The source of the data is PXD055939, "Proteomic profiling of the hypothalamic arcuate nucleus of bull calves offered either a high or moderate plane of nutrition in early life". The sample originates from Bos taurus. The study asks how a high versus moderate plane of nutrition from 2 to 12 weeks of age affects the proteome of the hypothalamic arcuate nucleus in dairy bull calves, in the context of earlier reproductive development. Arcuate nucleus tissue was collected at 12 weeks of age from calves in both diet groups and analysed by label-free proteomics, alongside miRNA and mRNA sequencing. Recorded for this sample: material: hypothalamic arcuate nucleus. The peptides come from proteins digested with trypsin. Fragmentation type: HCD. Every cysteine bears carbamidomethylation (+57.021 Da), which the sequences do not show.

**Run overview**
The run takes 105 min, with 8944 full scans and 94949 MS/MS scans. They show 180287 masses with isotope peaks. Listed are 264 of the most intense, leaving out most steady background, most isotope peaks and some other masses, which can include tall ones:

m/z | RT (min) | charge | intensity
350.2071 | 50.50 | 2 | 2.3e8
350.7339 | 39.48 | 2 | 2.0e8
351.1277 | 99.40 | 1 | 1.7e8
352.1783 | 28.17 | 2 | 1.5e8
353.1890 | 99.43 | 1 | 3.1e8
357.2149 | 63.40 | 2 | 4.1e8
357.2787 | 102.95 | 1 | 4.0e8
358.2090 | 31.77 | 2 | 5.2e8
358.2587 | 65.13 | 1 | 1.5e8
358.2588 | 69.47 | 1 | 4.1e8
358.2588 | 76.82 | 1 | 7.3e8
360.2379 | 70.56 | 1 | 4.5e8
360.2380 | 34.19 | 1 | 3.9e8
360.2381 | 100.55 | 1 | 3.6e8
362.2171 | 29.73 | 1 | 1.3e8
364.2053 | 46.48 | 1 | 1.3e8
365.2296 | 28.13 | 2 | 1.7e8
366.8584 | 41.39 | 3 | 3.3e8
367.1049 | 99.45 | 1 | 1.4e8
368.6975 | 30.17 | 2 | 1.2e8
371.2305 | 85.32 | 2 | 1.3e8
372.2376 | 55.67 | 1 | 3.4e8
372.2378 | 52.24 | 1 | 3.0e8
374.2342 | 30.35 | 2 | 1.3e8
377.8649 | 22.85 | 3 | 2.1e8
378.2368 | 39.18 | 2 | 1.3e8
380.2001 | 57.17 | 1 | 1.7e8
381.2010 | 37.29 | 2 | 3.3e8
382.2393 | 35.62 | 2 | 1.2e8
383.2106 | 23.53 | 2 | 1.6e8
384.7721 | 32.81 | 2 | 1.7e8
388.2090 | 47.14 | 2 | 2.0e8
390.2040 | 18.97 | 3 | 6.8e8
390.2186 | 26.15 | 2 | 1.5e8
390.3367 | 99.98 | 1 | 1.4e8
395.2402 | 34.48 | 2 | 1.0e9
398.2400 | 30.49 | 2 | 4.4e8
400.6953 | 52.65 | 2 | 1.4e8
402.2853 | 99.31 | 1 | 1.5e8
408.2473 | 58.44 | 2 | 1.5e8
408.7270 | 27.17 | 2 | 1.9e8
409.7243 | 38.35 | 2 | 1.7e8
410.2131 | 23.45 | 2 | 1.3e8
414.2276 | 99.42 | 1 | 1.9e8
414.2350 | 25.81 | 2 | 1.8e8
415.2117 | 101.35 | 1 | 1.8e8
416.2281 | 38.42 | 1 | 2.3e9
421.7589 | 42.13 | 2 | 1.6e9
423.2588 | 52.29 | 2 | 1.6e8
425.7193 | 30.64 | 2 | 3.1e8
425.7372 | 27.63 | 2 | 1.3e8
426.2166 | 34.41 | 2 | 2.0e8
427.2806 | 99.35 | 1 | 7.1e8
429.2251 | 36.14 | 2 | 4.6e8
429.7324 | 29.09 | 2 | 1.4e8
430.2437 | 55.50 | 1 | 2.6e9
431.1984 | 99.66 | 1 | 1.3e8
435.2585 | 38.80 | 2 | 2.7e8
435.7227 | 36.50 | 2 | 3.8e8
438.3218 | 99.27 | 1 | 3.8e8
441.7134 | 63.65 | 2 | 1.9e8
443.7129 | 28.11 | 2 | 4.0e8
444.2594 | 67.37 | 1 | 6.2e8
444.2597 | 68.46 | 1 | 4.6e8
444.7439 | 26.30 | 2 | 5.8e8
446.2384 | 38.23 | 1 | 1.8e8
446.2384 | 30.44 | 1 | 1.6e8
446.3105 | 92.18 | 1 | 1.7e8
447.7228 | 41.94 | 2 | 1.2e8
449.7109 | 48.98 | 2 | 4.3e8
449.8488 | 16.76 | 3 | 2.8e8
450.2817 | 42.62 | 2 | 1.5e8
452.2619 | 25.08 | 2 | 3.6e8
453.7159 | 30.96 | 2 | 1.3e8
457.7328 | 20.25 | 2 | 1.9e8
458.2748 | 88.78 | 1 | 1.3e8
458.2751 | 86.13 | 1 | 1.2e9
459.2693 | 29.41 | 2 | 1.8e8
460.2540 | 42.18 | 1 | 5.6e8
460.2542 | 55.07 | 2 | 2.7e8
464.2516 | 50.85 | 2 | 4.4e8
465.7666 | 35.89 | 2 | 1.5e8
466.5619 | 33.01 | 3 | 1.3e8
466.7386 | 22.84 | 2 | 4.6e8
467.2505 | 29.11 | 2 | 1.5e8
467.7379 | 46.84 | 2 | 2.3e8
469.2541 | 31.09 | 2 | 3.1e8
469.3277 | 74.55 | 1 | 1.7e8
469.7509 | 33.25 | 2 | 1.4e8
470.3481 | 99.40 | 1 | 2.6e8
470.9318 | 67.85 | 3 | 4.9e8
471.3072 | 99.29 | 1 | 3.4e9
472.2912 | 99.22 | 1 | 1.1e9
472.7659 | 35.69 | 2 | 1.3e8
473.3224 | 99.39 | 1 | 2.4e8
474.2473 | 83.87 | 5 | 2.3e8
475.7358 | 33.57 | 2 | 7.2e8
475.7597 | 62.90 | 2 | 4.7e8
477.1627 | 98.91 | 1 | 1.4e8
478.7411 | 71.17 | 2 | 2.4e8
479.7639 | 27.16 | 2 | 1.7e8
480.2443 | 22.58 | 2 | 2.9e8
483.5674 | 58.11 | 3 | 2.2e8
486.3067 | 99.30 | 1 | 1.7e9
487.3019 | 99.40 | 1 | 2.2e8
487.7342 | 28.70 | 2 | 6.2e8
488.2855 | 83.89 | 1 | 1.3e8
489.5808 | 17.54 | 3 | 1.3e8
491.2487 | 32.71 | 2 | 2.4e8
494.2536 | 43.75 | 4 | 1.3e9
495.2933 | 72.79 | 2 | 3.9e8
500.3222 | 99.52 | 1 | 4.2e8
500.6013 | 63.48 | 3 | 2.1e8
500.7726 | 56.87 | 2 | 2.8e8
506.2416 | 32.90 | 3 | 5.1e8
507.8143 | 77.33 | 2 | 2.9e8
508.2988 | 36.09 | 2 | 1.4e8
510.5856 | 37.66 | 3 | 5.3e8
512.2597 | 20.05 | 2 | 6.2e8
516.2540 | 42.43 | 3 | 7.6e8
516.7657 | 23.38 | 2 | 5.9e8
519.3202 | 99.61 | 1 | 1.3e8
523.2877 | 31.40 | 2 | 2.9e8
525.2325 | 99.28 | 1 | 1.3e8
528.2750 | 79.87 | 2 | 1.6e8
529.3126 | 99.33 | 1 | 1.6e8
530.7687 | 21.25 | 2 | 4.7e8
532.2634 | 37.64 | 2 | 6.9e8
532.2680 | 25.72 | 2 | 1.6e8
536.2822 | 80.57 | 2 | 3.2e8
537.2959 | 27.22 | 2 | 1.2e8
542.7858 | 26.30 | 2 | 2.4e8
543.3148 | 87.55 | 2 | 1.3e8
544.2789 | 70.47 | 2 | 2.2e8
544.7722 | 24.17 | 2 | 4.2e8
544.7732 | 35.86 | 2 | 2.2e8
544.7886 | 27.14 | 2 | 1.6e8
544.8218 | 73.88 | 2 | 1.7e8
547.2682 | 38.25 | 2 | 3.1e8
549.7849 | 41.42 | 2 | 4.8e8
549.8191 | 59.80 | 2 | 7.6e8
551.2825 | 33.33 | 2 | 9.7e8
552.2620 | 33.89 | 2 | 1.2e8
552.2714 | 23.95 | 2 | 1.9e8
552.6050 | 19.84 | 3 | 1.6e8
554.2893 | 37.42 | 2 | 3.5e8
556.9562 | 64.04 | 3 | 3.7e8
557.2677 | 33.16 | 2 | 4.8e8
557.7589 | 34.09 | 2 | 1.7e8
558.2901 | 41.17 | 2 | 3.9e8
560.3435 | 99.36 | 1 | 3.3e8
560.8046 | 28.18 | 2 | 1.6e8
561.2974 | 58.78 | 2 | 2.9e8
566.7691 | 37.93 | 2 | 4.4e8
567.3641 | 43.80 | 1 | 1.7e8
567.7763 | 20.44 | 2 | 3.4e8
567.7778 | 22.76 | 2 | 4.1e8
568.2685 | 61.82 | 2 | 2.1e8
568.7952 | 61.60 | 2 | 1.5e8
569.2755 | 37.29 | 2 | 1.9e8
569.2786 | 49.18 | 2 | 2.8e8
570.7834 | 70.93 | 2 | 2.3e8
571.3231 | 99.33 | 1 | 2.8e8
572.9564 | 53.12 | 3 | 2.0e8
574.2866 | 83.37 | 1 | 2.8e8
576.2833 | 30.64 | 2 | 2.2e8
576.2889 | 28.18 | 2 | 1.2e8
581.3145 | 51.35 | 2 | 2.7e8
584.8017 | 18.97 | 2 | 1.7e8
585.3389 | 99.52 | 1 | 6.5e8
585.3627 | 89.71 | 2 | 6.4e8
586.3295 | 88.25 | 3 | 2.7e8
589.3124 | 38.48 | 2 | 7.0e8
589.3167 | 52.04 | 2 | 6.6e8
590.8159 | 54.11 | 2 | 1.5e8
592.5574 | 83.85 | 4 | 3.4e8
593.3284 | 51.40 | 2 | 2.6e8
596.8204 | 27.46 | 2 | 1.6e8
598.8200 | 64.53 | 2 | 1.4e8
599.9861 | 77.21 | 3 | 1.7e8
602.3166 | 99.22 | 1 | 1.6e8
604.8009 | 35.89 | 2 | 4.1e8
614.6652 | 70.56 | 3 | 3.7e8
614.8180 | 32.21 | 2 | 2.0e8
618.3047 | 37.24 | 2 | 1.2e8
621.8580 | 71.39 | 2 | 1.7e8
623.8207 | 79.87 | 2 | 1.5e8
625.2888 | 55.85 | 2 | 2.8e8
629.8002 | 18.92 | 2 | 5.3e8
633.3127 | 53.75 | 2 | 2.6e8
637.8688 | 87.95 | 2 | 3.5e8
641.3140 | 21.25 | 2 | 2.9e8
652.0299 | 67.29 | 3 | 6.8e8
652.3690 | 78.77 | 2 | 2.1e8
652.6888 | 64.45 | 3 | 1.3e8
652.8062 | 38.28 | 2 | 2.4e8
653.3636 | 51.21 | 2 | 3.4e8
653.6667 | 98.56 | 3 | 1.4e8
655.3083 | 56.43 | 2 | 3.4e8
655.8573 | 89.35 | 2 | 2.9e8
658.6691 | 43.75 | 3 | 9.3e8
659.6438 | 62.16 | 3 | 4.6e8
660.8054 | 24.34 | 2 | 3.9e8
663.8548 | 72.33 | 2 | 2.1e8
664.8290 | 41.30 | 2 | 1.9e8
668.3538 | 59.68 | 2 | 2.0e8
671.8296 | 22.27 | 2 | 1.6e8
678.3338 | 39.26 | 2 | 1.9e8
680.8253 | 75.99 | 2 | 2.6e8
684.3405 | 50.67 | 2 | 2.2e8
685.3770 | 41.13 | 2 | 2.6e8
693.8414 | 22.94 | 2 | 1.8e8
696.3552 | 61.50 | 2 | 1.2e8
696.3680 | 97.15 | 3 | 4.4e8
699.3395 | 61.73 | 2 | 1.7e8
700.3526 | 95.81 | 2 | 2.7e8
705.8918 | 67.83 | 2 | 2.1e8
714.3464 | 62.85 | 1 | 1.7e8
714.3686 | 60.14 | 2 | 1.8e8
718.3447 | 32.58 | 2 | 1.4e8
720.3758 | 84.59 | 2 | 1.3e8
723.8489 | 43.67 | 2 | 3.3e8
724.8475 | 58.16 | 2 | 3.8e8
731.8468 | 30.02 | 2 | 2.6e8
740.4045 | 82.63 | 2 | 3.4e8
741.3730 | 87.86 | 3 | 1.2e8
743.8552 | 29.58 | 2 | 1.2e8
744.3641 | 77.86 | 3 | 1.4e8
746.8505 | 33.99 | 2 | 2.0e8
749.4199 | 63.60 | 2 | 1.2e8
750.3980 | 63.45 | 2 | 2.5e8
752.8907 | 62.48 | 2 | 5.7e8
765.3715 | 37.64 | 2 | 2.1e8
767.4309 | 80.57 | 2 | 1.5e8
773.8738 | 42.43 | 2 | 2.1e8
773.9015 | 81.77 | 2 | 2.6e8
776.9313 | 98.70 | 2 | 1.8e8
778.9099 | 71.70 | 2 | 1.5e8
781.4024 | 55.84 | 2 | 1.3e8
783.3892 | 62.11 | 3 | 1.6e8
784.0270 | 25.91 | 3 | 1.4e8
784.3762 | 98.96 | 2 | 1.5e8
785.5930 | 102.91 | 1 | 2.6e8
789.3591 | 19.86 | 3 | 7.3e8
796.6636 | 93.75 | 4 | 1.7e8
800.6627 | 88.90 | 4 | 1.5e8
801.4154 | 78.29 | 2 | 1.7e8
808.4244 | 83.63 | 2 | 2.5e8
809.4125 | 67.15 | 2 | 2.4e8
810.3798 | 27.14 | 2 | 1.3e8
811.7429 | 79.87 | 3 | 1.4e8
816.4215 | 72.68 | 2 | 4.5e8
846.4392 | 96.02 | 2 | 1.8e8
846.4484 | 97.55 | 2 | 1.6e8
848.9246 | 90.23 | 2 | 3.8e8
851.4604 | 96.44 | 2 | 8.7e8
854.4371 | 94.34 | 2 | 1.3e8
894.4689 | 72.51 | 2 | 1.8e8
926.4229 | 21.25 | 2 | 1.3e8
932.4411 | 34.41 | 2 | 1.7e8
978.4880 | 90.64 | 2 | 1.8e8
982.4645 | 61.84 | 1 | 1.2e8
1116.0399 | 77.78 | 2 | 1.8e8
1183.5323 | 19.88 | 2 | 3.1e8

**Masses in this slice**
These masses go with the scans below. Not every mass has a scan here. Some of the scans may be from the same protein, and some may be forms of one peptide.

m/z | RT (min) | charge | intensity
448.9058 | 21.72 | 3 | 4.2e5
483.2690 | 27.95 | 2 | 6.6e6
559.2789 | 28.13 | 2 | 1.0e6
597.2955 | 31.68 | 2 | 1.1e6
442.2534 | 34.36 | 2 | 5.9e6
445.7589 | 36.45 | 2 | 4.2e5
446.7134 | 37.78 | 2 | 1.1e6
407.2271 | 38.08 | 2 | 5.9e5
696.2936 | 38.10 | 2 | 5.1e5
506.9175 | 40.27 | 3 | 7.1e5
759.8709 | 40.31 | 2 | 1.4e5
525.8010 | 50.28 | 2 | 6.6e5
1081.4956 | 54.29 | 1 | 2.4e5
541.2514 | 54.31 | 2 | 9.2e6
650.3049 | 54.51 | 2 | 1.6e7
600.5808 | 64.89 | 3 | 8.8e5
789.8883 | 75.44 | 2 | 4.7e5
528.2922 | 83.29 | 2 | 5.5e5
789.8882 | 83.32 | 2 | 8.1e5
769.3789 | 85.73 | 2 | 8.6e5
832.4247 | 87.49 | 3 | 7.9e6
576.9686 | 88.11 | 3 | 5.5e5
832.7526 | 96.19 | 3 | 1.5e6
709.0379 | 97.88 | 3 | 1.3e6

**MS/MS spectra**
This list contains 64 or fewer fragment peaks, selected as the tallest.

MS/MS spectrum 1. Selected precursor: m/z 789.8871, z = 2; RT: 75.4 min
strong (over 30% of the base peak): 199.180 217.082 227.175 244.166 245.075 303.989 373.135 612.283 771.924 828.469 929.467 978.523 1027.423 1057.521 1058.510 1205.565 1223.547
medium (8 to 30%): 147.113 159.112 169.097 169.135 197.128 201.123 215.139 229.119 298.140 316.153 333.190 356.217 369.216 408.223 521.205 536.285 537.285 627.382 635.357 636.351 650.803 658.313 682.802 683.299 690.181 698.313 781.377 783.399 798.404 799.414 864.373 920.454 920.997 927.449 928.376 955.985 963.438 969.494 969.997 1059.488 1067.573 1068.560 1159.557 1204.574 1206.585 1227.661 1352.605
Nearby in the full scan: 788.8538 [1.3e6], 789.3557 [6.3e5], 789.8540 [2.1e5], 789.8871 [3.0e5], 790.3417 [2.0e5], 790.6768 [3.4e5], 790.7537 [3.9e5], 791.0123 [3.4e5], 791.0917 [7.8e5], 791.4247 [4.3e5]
Labelled peaks: 928.38 y7 | 1027.42 y8 | 1223.55 y10 | 612.28 y10^2 | 1352.61 y11 | 227.18 b2 | 356.22 b3 | 864.37 y7-CH4SO | 963.44 y8-CH4SO | 1159.56 y10-CH4SO | 1205.57 y10-H2O | 199.18 a2 | 781.38 precursor-NH3^2
Best hit: LLEPVVCM[Oxidation]SDMLR
Match confidence: weak
Not ruled out: LLEPVVCMSDM[Oxidation]LR [very weak]
The fragments leave the site open.

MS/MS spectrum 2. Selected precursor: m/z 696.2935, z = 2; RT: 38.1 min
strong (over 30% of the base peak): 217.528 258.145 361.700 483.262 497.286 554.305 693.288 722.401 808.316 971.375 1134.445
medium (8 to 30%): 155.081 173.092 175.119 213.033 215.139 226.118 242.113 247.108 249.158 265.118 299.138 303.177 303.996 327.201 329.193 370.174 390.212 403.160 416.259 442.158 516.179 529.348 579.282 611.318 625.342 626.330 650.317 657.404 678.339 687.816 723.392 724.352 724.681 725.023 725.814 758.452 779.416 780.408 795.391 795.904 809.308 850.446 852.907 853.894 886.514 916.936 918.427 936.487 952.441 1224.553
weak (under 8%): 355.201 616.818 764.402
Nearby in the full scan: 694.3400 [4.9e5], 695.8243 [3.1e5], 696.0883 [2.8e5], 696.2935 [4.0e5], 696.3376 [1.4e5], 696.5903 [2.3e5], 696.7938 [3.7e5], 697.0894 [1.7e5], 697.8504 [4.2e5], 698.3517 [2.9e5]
Labelled peaks: 693.29 y6 | 808.32 y7 | 971.38 y8 | 1134.45 y9 | 258.15 b3 | 442.16 int(YYD)
Best hit: SGIYYDPDCSSK
Match confidence: strong

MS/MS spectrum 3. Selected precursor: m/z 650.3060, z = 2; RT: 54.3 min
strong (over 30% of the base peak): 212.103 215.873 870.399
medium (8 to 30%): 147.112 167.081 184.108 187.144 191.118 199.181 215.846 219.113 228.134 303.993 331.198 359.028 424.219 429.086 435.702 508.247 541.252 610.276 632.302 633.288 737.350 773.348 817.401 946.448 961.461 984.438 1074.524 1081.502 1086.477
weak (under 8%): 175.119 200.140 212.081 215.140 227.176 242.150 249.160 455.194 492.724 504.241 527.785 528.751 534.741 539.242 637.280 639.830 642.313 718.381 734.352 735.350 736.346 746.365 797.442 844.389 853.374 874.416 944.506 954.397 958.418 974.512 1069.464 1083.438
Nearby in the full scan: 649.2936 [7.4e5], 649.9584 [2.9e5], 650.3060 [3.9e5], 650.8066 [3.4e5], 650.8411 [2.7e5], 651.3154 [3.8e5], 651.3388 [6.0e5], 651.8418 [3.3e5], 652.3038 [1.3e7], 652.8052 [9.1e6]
Labelled peaks: 147.11 y1 | 424.22 y3 | 539.24 y4 | 610.28 y5 | 773.35 y6 | 870.40 y7 | 435.70 y7^2 | 984.44 y8 | 492.72 y8^2 | 1081.50 y9 | 541.25 y9^2 | 219.11 b2 | 853.37 y7-NH3 | 191.12 a2
Best hit: AFPNPYADYNK
Match confidence: very strong

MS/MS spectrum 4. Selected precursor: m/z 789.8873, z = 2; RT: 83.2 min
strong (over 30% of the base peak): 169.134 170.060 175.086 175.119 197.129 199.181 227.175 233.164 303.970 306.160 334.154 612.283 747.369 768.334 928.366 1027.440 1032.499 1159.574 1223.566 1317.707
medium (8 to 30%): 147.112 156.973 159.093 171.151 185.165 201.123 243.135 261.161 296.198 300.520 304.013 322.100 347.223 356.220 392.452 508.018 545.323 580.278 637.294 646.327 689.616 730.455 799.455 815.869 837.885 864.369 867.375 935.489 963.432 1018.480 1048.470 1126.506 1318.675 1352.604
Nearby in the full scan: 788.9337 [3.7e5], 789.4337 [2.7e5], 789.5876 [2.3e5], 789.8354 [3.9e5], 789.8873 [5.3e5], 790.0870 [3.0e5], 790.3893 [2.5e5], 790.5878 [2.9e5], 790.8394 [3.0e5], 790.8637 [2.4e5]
Labelled peaks: 175.12 y1 | 637.29 y5 | 768.33 y6 | 928.37 y7 | 1027.44 y8 | 1126.51 y9 | 1223.57 y10 | 612.28 y10^2 | 1352.60 y11 | 227.18 b2 | 356.22 b3 | 864.37 y7-CH4SO | 199.18 a2 | 296.20 int(PVV)
Best hit: LLEPVVCMSDM[Oxidation]LR
Match confidence: moderate
Not ruled out: LLEPVVCM[Oxidation]SDMLR [very weak]
The fragments leave the site open.

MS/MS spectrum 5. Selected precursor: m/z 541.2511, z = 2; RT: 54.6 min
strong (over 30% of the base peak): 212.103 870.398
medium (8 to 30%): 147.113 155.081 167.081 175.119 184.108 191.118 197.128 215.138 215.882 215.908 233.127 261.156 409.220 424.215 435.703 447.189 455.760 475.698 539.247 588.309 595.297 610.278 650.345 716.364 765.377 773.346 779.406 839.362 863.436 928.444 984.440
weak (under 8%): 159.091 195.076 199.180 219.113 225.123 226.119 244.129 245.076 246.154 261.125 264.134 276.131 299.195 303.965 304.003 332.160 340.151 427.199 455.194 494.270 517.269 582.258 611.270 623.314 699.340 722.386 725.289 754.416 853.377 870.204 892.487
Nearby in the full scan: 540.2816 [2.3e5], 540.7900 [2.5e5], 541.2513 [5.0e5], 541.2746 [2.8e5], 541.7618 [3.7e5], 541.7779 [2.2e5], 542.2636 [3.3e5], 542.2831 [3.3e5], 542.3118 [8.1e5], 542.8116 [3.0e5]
Compared with scan 3, the neutral mass is about 218.11 Da lighter. Shared peaks include scan 3's y1, y3, y4, y5, y6, y7, y7^2 and y8.
Labelled peaks: 147.11 y1 | 261.16 y2 | 424.22 y3 | 539.25 y4 | 610.28 y5 | 773.35 y6 | 870.40 y7 | 435.70 y7^2 | 984.44 y8 | 212.10 b2 | 244.13 y2-NH3 | 853.38 y7-NH3 | 195.08 b2-NH3 | 455.19 b4-NH3 | 184.11 a2 | 233.13 int(PY-CO) | 261.13 int(PY) | 332.16 int(PYA) | 447.19 int(PYAD)
Best hit: PNPYADYNK
Match confidence: very strong

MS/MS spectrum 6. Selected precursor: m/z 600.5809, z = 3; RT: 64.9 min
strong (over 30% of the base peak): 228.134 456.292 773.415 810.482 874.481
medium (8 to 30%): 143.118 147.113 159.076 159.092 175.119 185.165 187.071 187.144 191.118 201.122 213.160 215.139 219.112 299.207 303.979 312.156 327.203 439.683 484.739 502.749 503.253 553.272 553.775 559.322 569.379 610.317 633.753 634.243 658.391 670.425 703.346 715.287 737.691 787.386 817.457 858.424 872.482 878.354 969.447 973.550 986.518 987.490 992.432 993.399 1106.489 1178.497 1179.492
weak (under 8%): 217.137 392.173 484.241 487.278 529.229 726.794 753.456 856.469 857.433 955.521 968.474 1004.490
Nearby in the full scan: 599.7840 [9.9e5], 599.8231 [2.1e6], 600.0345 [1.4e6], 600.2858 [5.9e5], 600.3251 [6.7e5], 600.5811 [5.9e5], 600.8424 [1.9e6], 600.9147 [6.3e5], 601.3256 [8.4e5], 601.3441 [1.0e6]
Labelled peaks: 175.12 y1 | 392.17 y3 | 529.23 y4 | 715.29 y6 | 878.35 y7 | 439.68 y7^2 | 993.40 y8 | 633.75 y10^2 | 726.79 y11^2 | 219.11 b2 | 191.12 a2 | 159.09 W immonium
Best hit: FAEWCLDYGEHGCR
Match confidence: very strong
Probably co-isolated: ESIVDVEGVVR (2+), giving 559.32 y5 | 658.39 y6 | 773.42 y7 | 872.48 y8

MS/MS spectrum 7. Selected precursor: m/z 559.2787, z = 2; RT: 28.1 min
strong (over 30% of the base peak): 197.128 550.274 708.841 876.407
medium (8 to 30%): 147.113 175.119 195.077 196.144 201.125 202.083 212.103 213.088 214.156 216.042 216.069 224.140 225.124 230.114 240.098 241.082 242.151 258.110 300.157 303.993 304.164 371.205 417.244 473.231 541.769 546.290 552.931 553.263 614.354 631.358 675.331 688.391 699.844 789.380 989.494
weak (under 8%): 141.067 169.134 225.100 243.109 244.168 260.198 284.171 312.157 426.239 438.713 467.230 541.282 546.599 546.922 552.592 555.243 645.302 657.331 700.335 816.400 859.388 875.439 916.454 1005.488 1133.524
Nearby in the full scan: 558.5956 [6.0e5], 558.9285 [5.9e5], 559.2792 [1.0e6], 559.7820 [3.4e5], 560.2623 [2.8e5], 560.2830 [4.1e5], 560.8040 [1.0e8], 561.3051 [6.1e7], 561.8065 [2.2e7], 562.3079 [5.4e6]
Labelled peaks: 175.12 y1 | 304.16 y2 | 417.24 y3 | 546.29 y4 | 675.33 y5 | 789.38 y6 | 876.41 y7 | 438.71 y7^2 | 989.49 y8 | 242.15 b2 | 657.33 y5-H2O | 859.39 y7-NH3 | 224.14 b2-H2O | 225.12 b2-NH3 | 312.16 b3-NH3 | 555.24 b5-NH3 | 214.16 a2 | 550.27 precursor-H2O^2 | 201.13 int(LS) | 202.08 int(SN)
Best hit: QLSNEELER
Match confidence: very strong

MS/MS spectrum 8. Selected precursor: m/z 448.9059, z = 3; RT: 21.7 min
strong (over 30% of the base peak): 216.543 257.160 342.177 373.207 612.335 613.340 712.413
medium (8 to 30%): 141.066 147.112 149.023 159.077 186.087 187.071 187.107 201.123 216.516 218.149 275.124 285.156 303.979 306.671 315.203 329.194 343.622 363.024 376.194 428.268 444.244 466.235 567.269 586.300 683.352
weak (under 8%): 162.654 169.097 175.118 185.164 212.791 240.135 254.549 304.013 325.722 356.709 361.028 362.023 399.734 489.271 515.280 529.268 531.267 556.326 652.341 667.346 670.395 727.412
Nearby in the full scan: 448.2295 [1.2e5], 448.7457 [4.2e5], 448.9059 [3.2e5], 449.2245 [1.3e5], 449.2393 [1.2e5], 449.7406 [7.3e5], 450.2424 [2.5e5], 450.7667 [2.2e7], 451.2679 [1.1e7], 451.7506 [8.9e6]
Labelled peaks: 147.11 y1 | 218.15 y2 | 315.20 y3 | 670.40 y7 | 727.41 y8 | 275.12 b2 | 201.12 y2-NH3
Best hit: HHIETGGGQLPAK
Match confidence: moderate

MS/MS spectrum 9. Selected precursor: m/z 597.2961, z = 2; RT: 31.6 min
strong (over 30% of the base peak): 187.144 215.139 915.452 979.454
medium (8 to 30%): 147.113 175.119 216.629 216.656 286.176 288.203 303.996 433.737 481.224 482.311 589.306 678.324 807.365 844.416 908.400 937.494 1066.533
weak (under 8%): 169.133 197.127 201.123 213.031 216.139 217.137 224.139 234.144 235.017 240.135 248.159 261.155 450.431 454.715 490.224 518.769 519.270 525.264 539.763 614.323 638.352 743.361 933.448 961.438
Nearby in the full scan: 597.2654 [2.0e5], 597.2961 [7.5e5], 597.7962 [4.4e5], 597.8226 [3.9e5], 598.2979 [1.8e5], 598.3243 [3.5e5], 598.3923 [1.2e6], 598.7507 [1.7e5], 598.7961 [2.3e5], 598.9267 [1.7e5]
Labelled peaks: 175.12 y1 | 288.20 y2 | 678.32 y5 | 807.37 y6 | 454.72 y7^2 | 979.45 y8 | 490.22 y8^2 | 215.14 b2 | 286.18 b3 | 614.32 y5-CH4SO | 844.42 y7-CH4SO | 915.45 y8-CH4SO | 961.44 y8-H2O | 481.22 y8-H2O^2 | 197.13 b2-H2O | 187.14 a2
Best hit: TLATEM[Oxidation]QDLR
Match confidence: very strong

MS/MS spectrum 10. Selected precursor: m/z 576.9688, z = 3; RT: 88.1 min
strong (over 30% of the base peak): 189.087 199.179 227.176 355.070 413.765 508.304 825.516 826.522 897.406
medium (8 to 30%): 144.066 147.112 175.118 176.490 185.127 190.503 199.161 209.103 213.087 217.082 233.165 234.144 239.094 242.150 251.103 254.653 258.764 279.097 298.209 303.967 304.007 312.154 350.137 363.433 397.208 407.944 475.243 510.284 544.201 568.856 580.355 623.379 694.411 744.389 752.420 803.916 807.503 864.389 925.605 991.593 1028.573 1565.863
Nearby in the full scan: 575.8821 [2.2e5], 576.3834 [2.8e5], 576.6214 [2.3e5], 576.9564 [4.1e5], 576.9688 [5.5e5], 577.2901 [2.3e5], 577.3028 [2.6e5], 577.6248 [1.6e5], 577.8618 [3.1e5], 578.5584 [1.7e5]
Labelled peaks: 175.12 y1 | 508.30 y4 | 254.65 y4^2 | 752.42 y6 | 1028.57 y8 | 217.08 b2 | 864.39 b7 | 189.09 a2
Best hit: DTFSIHYLMLPHVR
Match confidence: strong
Probably co-isolated: AHMGM[Oxidation]FTELAILYSK (3+), giving 147.11 y1 | 209.10 b2 | 234.14 y2 | 397.21 y3 | 544.20 b5 | 623.38 y5 | 694.41 y6 | 807.50 y7

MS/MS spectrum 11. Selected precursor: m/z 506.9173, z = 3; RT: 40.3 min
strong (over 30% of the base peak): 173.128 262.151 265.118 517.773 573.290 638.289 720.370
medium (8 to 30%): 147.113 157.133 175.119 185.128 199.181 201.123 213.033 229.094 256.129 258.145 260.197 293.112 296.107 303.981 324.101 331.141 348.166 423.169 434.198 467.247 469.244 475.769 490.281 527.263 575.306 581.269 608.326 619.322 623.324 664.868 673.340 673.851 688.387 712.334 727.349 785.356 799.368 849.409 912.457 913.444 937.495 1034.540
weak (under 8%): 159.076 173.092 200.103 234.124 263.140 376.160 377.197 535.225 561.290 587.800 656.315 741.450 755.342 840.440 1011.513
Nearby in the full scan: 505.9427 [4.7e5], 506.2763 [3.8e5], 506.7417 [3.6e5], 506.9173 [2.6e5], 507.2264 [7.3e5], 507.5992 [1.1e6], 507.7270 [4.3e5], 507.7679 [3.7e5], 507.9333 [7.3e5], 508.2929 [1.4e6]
Labelled peaks: 147.11 y1 | 527.26 y4 | 712.33 y6 | 799.37 y7 | 912.46 y8 | 1011.51 y9 | 587.80 y10^2 | 185.13 b2 | 720.37 b6 | 638.29 y5-NH3 | 348.17 y6-NH3^2 | 157.13 a2 | 258.15 int(ISG) | 423.17 int(CYV)
Best hit: ALCYVISGQDQHK
Match confidence: very strong
Probably co-isolated: GGNFGFGDSR (2+), giving 175.12 y1 | 229.09 b3 | 262.15 y2 | 376.16 b4 | 434.20 y4 | 581.27 y5 | 785.36 y7

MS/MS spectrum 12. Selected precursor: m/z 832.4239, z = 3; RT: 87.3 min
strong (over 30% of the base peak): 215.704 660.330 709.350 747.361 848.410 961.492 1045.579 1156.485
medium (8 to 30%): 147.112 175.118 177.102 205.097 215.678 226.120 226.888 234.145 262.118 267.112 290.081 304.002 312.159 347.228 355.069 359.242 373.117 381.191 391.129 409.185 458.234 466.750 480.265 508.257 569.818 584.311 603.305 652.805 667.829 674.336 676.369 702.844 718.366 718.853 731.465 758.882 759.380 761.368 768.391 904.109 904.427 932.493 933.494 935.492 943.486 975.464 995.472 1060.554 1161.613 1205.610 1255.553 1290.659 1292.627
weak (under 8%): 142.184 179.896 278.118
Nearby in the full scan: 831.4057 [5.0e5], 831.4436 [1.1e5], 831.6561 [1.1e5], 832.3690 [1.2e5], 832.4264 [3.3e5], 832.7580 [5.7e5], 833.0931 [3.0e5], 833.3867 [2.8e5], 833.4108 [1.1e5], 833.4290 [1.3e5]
Labelled peaks: 175.12 y1 | 359.24 y3 | 603.31 y5 | 660.33 y6 | 747.36 y7 | 848.41 y8 | 961.49 y9 | 1060.55 y10 | 1161.61 y11 | 1290.66 y12 | 676.37 b6 | 932.49 b8 | 466.75 b8^2 | 1045.58 b9 | 1205.61 b10 | 667.83 b11^2 | 943.49 y9-H2O | 458.23 b8-NH3^2 | 709.35 b12-H2O^2 | 758.88 b13-H2O^2 | 759.38 b13-NH3^2 | 226.12 int(PQ) | 290.08 int(CE) | 373.12 int(CET-H2O) | 391.13 int(CET)
Best hit: IPQSHIQQICETVLTSGEDLAR
Match confidence: very strong

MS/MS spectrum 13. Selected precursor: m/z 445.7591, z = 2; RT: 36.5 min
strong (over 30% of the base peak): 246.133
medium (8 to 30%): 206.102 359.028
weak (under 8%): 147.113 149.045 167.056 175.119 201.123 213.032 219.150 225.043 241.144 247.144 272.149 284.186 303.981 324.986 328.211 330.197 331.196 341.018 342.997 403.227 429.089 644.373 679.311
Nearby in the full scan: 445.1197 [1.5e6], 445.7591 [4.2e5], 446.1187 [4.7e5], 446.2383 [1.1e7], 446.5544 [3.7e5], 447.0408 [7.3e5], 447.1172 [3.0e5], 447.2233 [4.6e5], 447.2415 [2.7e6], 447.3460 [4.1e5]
Labelled peaks: 147.11 y1 | 403.23 y5 | 644.37 y7 | 247.14 b2 | 201.12 y2-NH3 | 219.15 a2
Best hit: FVIQGAGAK
Match confidence: strong

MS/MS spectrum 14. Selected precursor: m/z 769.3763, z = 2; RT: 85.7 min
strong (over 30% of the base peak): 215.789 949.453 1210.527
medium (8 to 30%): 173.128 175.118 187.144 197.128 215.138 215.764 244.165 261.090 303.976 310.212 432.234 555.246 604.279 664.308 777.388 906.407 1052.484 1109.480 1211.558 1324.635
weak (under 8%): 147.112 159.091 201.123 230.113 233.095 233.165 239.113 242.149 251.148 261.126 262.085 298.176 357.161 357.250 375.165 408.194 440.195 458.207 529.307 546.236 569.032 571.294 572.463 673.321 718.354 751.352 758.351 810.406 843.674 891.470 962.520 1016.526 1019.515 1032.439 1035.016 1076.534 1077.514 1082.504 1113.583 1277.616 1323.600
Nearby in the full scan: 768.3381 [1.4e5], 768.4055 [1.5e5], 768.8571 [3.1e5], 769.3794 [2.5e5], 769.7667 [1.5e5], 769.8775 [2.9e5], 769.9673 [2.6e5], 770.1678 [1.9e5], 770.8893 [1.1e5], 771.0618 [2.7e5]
Labelled peaks: 175.12 y1 | 432.23 y3 | 604.28 y5 | 751.35 y6 | 949.45 y8 | 1109.48 y9 | 555.25 y9^2 | 1210.53 y10 | 1323.60 y11 | 215.14 b2 | 546.24 y9-H2O^2 | 197.13 b2-H2O | 310.21 b3-H2O | 571.29 b5-H2O | 187.14 a2 | 262.09 int(TC) | 357.16 int(ITC-H2O) | 375.17 int(ITC) | 159.09 W immonium
Best hit: LTITCPTFGDWAR
Match confidence: very strong

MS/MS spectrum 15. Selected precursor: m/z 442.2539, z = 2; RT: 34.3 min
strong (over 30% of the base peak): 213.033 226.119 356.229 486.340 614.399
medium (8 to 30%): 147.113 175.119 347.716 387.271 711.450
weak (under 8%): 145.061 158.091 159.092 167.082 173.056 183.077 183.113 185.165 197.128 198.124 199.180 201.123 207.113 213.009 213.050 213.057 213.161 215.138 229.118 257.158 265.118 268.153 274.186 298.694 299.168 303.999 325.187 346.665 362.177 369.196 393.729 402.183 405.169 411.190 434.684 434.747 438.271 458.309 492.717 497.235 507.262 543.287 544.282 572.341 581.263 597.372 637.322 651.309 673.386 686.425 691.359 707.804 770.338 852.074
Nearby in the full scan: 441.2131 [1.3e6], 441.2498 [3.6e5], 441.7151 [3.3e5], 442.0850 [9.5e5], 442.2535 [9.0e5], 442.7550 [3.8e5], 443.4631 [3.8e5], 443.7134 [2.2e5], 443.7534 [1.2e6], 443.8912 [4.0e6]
Labelled peaks: 175.12 y1 | 274.19 y2 | 387.27 y3 | 486.34 y4 | 614.40 y5 | 711.45 y6 | 356.23 y6^2 | 173.06 b2 | 497.24 b5 | 158.09 y1-NH3 | 257.16 y2-NH3 | 597.37 y5-NH3 | 347.72 y6-NH3^2 | 145.06 a2 | 185.17 int(VL-CO) | 198.12 int(PQ-CO) | 213.16 int(VL) | 226.12 int(PQ) | 325.19 int(PQV) | 438.27 int(PQVL)
Best hit: GDPQVLVR
Match confidence: very strong

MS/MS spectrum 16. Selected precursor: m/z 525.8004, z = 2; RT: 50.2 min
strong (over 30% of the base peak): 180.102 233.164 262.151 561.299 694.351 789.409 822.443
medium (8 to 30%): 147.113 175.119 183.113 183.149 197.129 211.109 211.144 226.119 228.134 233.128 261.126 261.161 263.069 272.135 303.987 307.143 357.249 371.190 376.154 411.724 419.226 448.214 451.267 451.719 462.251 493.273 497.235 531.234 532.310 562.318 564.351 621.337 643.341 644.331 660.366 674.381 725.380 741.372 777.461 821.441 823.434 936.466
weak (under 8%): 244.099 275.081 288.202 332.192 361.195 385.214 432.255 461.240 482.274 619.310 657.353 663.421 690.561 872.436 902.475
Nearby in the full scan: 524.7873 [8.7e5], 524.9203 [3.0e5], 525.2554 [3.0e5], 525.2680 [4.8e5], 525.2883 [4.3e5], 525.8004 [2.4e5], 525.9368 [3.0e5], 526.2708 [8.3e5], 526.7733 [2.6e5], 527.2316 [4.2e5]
Labelled peaks: 147.11 y1 | 357.25 y3 | 272.14 b2 | 482.27 b4 | 694.35 b6 | 233.13 b4-NH3^2
Best hit: RDPLPDPLK
Match confidence: strong
Probably co-isolated: LM[Oxidation]DLLADSR (2+), giving 175.12 y1 | 261.13 b2 | 262.15 y2 | 376.15 b3 | 448.21 y4 | 561.30 y5 | 674.38 y6 | 789.41 y7

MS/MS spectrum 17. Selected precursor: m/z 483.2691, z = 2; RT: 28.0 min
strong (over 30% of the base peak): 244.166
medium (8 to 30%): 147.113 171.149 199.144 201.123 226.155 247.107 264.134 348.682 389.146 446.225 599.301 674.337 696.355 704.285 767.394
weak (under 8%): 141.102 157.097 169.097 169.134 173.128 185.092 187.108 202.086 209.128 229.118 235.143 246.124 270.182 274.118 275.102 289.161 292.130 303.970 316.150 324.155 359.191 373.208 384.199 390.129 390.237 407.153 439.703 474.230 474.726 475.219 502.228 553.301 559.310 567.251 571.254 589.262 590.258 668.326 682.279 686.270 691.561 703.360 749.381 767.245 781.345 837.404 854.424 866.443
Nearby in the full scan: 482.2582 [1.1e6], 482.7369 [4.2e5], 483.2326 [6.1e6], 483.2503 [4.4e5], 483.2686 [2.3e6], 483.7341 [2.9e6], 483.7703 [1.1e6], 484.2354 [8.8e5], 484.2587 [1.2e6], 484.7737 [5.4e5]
Labelled peaks: 147.11 y1 | 373.21 y3 | 599.30 y5 | 696.36 y6 | 348.68 y6^2 | 767.39 y7 | 384.20 y7^2 | 199.14 b2 | 270.18 b3 | 749.38 y7-H2O | 171.15 a2 | 324.16 int(PPE)
Best hit: VVAPPEPEK
Match confidence: strong
Probably co-isolated: QYDISDPK (2+), giving 244.17 y2 | 292.13 b2 | 359.19 y3 | 407.15 b3 | 446.23 y4 | 559.31 y5 | 674.34 y6 | 837.40 y7

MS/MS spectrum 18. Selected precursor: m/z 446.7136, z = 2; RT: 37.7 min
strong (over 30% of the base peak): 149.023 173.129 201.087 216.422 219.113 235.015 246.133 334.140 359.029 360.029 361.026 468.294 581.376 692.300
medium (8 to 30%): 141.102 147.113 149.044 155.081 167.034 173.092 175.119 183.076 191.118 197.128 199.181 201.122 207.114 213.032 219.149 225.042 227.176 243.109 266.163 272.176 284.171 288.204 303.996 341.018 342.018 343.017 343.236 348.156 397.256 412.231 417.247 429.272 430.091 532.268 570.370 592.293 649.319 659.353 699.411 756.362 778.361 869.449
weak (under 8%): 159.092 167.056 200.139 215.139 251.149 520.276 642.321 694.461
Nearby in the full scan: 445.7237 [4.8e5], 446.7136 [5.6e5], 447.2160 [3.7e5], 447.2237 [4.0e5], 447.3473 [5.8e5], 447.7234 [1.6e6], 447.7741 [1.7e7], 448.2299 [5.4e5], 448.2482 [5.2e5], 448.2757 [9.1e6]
Labelled peaks: 175.12 y1 | 288.20 y2 | 417.25 y3 | 532.27 y4 | 692.30 y5 | 201.12 b2 | 173.13 a2
Best hit: SLCDELR
Match confidence: very strong

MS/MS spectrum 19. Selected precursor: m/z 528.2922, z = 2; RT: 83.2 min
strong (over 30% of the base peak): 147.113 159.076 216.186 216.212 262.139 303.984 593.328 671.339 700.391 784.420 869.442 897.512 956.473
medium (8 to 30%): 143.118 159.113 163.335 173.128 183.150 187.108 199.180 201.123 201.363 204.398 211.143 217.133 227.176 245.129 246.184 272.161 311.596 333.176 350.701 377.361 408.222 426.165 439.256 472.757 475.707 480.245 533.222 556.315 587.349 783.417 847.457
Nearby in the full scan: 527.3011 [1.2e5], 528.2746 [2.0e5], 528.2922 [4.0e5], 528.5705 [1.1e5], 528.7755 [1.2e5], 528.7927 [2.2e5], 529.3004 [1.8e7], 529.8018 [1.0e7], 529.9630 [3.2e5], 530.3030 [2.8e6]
Labelled peaks: 147.11 y1 | 246.18 y2 | 556.32 y4 | 671.34 y5 | 784.42 y6 | 897.51 y7 | 159.08 b2 | 272.16 b3 | 426.17 int(DFY)
Best hit: SALLDFYVK
Match confidence: very strong
Probably co-isolated: VSFELFADK (2+), giving 187.11 b2 | 262.14 y2 | 333.18 y3 | 480.25 y4 | 593.33 y5 | 869.44 y7 | 956.47 y8

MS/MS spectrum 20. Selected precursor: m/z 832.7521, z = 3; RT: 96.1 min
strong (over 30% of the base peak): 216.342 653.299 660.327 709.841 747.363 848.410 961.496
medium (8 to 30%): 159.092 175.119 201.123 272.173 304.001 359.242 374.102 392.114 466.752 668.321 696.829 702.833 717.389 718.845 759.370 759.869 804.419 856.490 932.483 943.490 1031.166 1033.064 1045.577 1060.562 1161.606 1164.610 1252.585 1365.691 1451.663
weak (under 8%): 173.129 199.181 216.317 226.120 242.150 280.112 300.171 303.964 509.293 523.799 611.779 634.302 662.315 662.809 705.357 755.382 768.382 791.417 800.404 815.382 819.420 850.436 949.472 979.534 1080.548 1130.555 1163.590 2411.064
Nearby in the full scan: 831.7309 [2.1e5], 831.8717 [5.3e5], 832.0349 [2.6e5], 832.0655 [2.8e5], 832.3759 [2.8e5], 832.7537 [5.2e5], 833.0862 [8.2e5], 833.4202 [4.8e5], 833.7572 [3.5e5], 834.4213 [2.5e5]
Labelled peaks: none
Best hit: unidentified

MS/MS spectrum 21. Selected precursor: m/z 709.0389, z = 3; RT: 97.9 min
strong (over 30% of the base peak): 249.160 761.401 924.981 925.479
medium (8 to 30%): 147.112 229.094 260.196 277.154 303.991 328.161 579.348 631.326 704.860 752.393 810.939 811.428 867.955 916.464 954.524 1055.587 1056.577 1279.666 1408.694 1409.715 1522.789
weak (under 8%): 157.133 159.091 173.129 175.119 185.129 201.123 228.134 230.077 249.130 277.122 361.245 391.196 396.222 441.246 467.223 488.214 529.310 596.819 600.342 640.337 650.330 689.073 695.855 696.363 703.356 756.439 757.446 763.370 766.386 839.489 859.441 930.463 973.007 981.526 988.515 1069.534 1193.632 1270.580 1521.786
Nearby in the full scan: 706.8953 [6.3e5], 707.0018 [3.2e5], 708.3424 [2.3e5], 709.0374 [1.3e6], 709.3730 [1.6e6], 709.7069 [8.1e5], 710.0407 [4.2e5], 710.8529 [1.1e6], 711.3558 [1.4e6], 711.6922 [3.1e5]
Labelled peaks: 147.11 y1 | 260.20 y2 | 361.25 y3 | 579.35 y5 | 839.49 y7 | 954.52 y8 | 1055.59 y9 | 596.82 y10^2 | 1279.67 y11 | 640.34 y11^2 | 1408.69 y12 | 704.86 y12^2 | 1521.79 y13 | 761.40 y13^2 | 810.94 y14^2 | 867.96 y15^2 | 924.98 y16^2 | 981.53 y17^2 | 277.15 b2 | 391.20 b3 | 631.33 y11-H2O^2 | 695.86 y12-H2O^2 | 752.39 y13-H2O^2 | 859.44 y15-NH3^2 | 916.46 y16-NH3^2 | 973.01 y17-NH3^2 | 488.21 b4-NH3 | 249.16 a2 | 703.36 precursor-NH3^3 | 228.13 int(LN) | 229.09 int(NN) | 328.16 int(NNV) | 441.25 int(LNNV) | 467.22 int(IESH) | 696.36 y12-H2O^2 iso1 | 925.48 y16^2 iso1 | 1522.79 y13 iso1
Best hit: YLNNVIESHTDFIFATIK
Match confidence: very strong

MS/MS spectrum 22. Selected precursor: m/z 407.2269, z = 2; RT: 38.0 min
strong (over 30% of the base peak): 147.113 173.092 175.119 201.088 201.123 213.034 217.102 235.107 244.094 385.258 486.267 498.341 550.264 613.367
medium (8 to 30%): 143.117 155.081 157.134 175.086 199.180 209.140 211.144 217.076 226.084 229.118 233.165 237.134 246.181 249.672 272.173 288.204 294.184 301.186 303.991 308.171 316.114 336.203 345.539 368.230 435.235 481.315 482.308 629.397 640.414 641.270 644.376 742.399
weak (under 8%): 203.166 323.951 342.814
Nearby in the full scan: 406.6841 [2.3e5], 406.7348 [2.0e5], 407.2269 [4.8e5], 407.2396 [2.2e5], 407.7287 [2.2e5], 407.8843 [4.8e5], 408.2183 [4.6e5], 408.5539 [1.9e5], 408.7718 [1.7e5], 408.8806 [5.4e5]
Labelled peaks: 175.12 y1 | 288.20 y2 | 385.26 y3 | 498.34 y4 | 249.67 y4^2 | 613.37 y5 | 742.40 y6 | 201.09 b2 | 316.11 b3 | 368.23 y3-NH3 | 481.32 y4-NH3 | 173.09 a2 | 201.12 int(DL-CO) | 211.14 int(LP) | 229.12 int(DL)
Best hit: AEDLPLR
Match confidence: very strong

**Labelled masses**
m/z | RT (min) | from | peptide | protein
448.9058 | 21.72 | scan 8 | HHIETGGGQLPAK (uncertain) | GCN1, if the peptide is right
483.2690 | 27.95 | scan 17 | VVAPPEPEK | CCAR2
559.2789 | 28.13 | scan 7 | QLSNEELER | IARS1
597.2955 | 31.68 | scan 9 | TLATEM[Oxidation]QDLR | CCAR2
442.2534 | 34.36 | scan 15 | GDPQVLVR | CCAR2
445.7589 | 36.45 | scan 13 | FVIQGAGAK | GCN1
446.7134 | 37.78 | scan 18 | SLCDELR | MAP1S
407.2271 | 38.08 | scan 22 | AEDLPLR | ESYT1
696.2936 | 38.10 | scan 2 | SGIYYDPDCSSK | CTSL (or a close relative)
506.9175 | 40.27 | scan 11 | ALCYVISGQDQHK | MAP1S
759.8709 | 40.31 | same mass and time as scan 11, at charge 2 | ALCYVISGQDQHK | MAP1S
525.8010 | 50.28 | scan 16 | RDPLPDPLK | MAP1S
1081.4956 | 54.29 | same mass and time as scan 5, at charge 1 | PNPYADYNK | LANCL1
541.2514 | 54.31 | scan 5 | PNPYADYNK | LANCL1
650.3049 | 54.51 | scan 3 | AFPNPYADYNK | LANCL1
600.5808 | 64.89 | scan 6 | FAEWCLDYGEHGCR | LANCL1
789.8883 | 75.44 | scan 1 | LLEPVVCM[Oxidation]SDMLR (site uncertain) | VPS4B
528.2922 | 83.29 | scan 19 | SALLDFYVK | GCN1
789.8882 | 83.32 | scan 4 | LLEPVVCMSDM[Oxidation]LR (site uncertain) | VPS4B
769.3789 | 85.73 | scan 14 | LTITCPTFGDWAR | MAP1S
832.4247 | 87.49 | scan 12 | IPQSHIQQICETVLTSGEDLAR | LANCL1
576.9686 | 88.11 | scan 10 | DTFSIHYLMLPHVR | IARS1
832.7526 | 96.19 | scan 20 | unassigned | -
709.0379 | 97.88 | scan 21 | YLNNVIESHTDFIFATIK | IARS1

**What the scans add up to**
- Scans 3, 5, 6 and 12: 4 peptides of Glutathione S-transferase LANCL1 (LANCL1, F1MVX2). These scans cover residues 5-15, 174-195 and 351-364 of its 399 residues.
- Scans 7, 10 and 21: 3 peptides of Isoleucine--tRNA ligase, cytoplasmic (IARS1, A0AAA9TK25). These scans cover residues 813-826, 934-942 and 1037-1054 of its 1278 residues.
- Scans 9, 15 and 17: 3 peptides of Cell cycle and apoptosis regulator 2 (CCAR2, A0AAA9T525). These scans cover residues 375-382, 566-574 and 879-888 of its 946 residues.
- Scans 11, 14, 16 and 18: 4 peptides of Microtubule-associated protein 1S (MAP1S, A6QQ70). These scans cover residues 98-104, 166-178, 828-836 and 980-992 of its 1066 residues.
- Scans 13 and 19: 2 peptides of Stalled ribosome sensor GCN1 (GCN1, A0A3Q1N191). These scans cover residues 235-243 and 2424-2432 of its 2685 residues. Scan 8 may belong here too.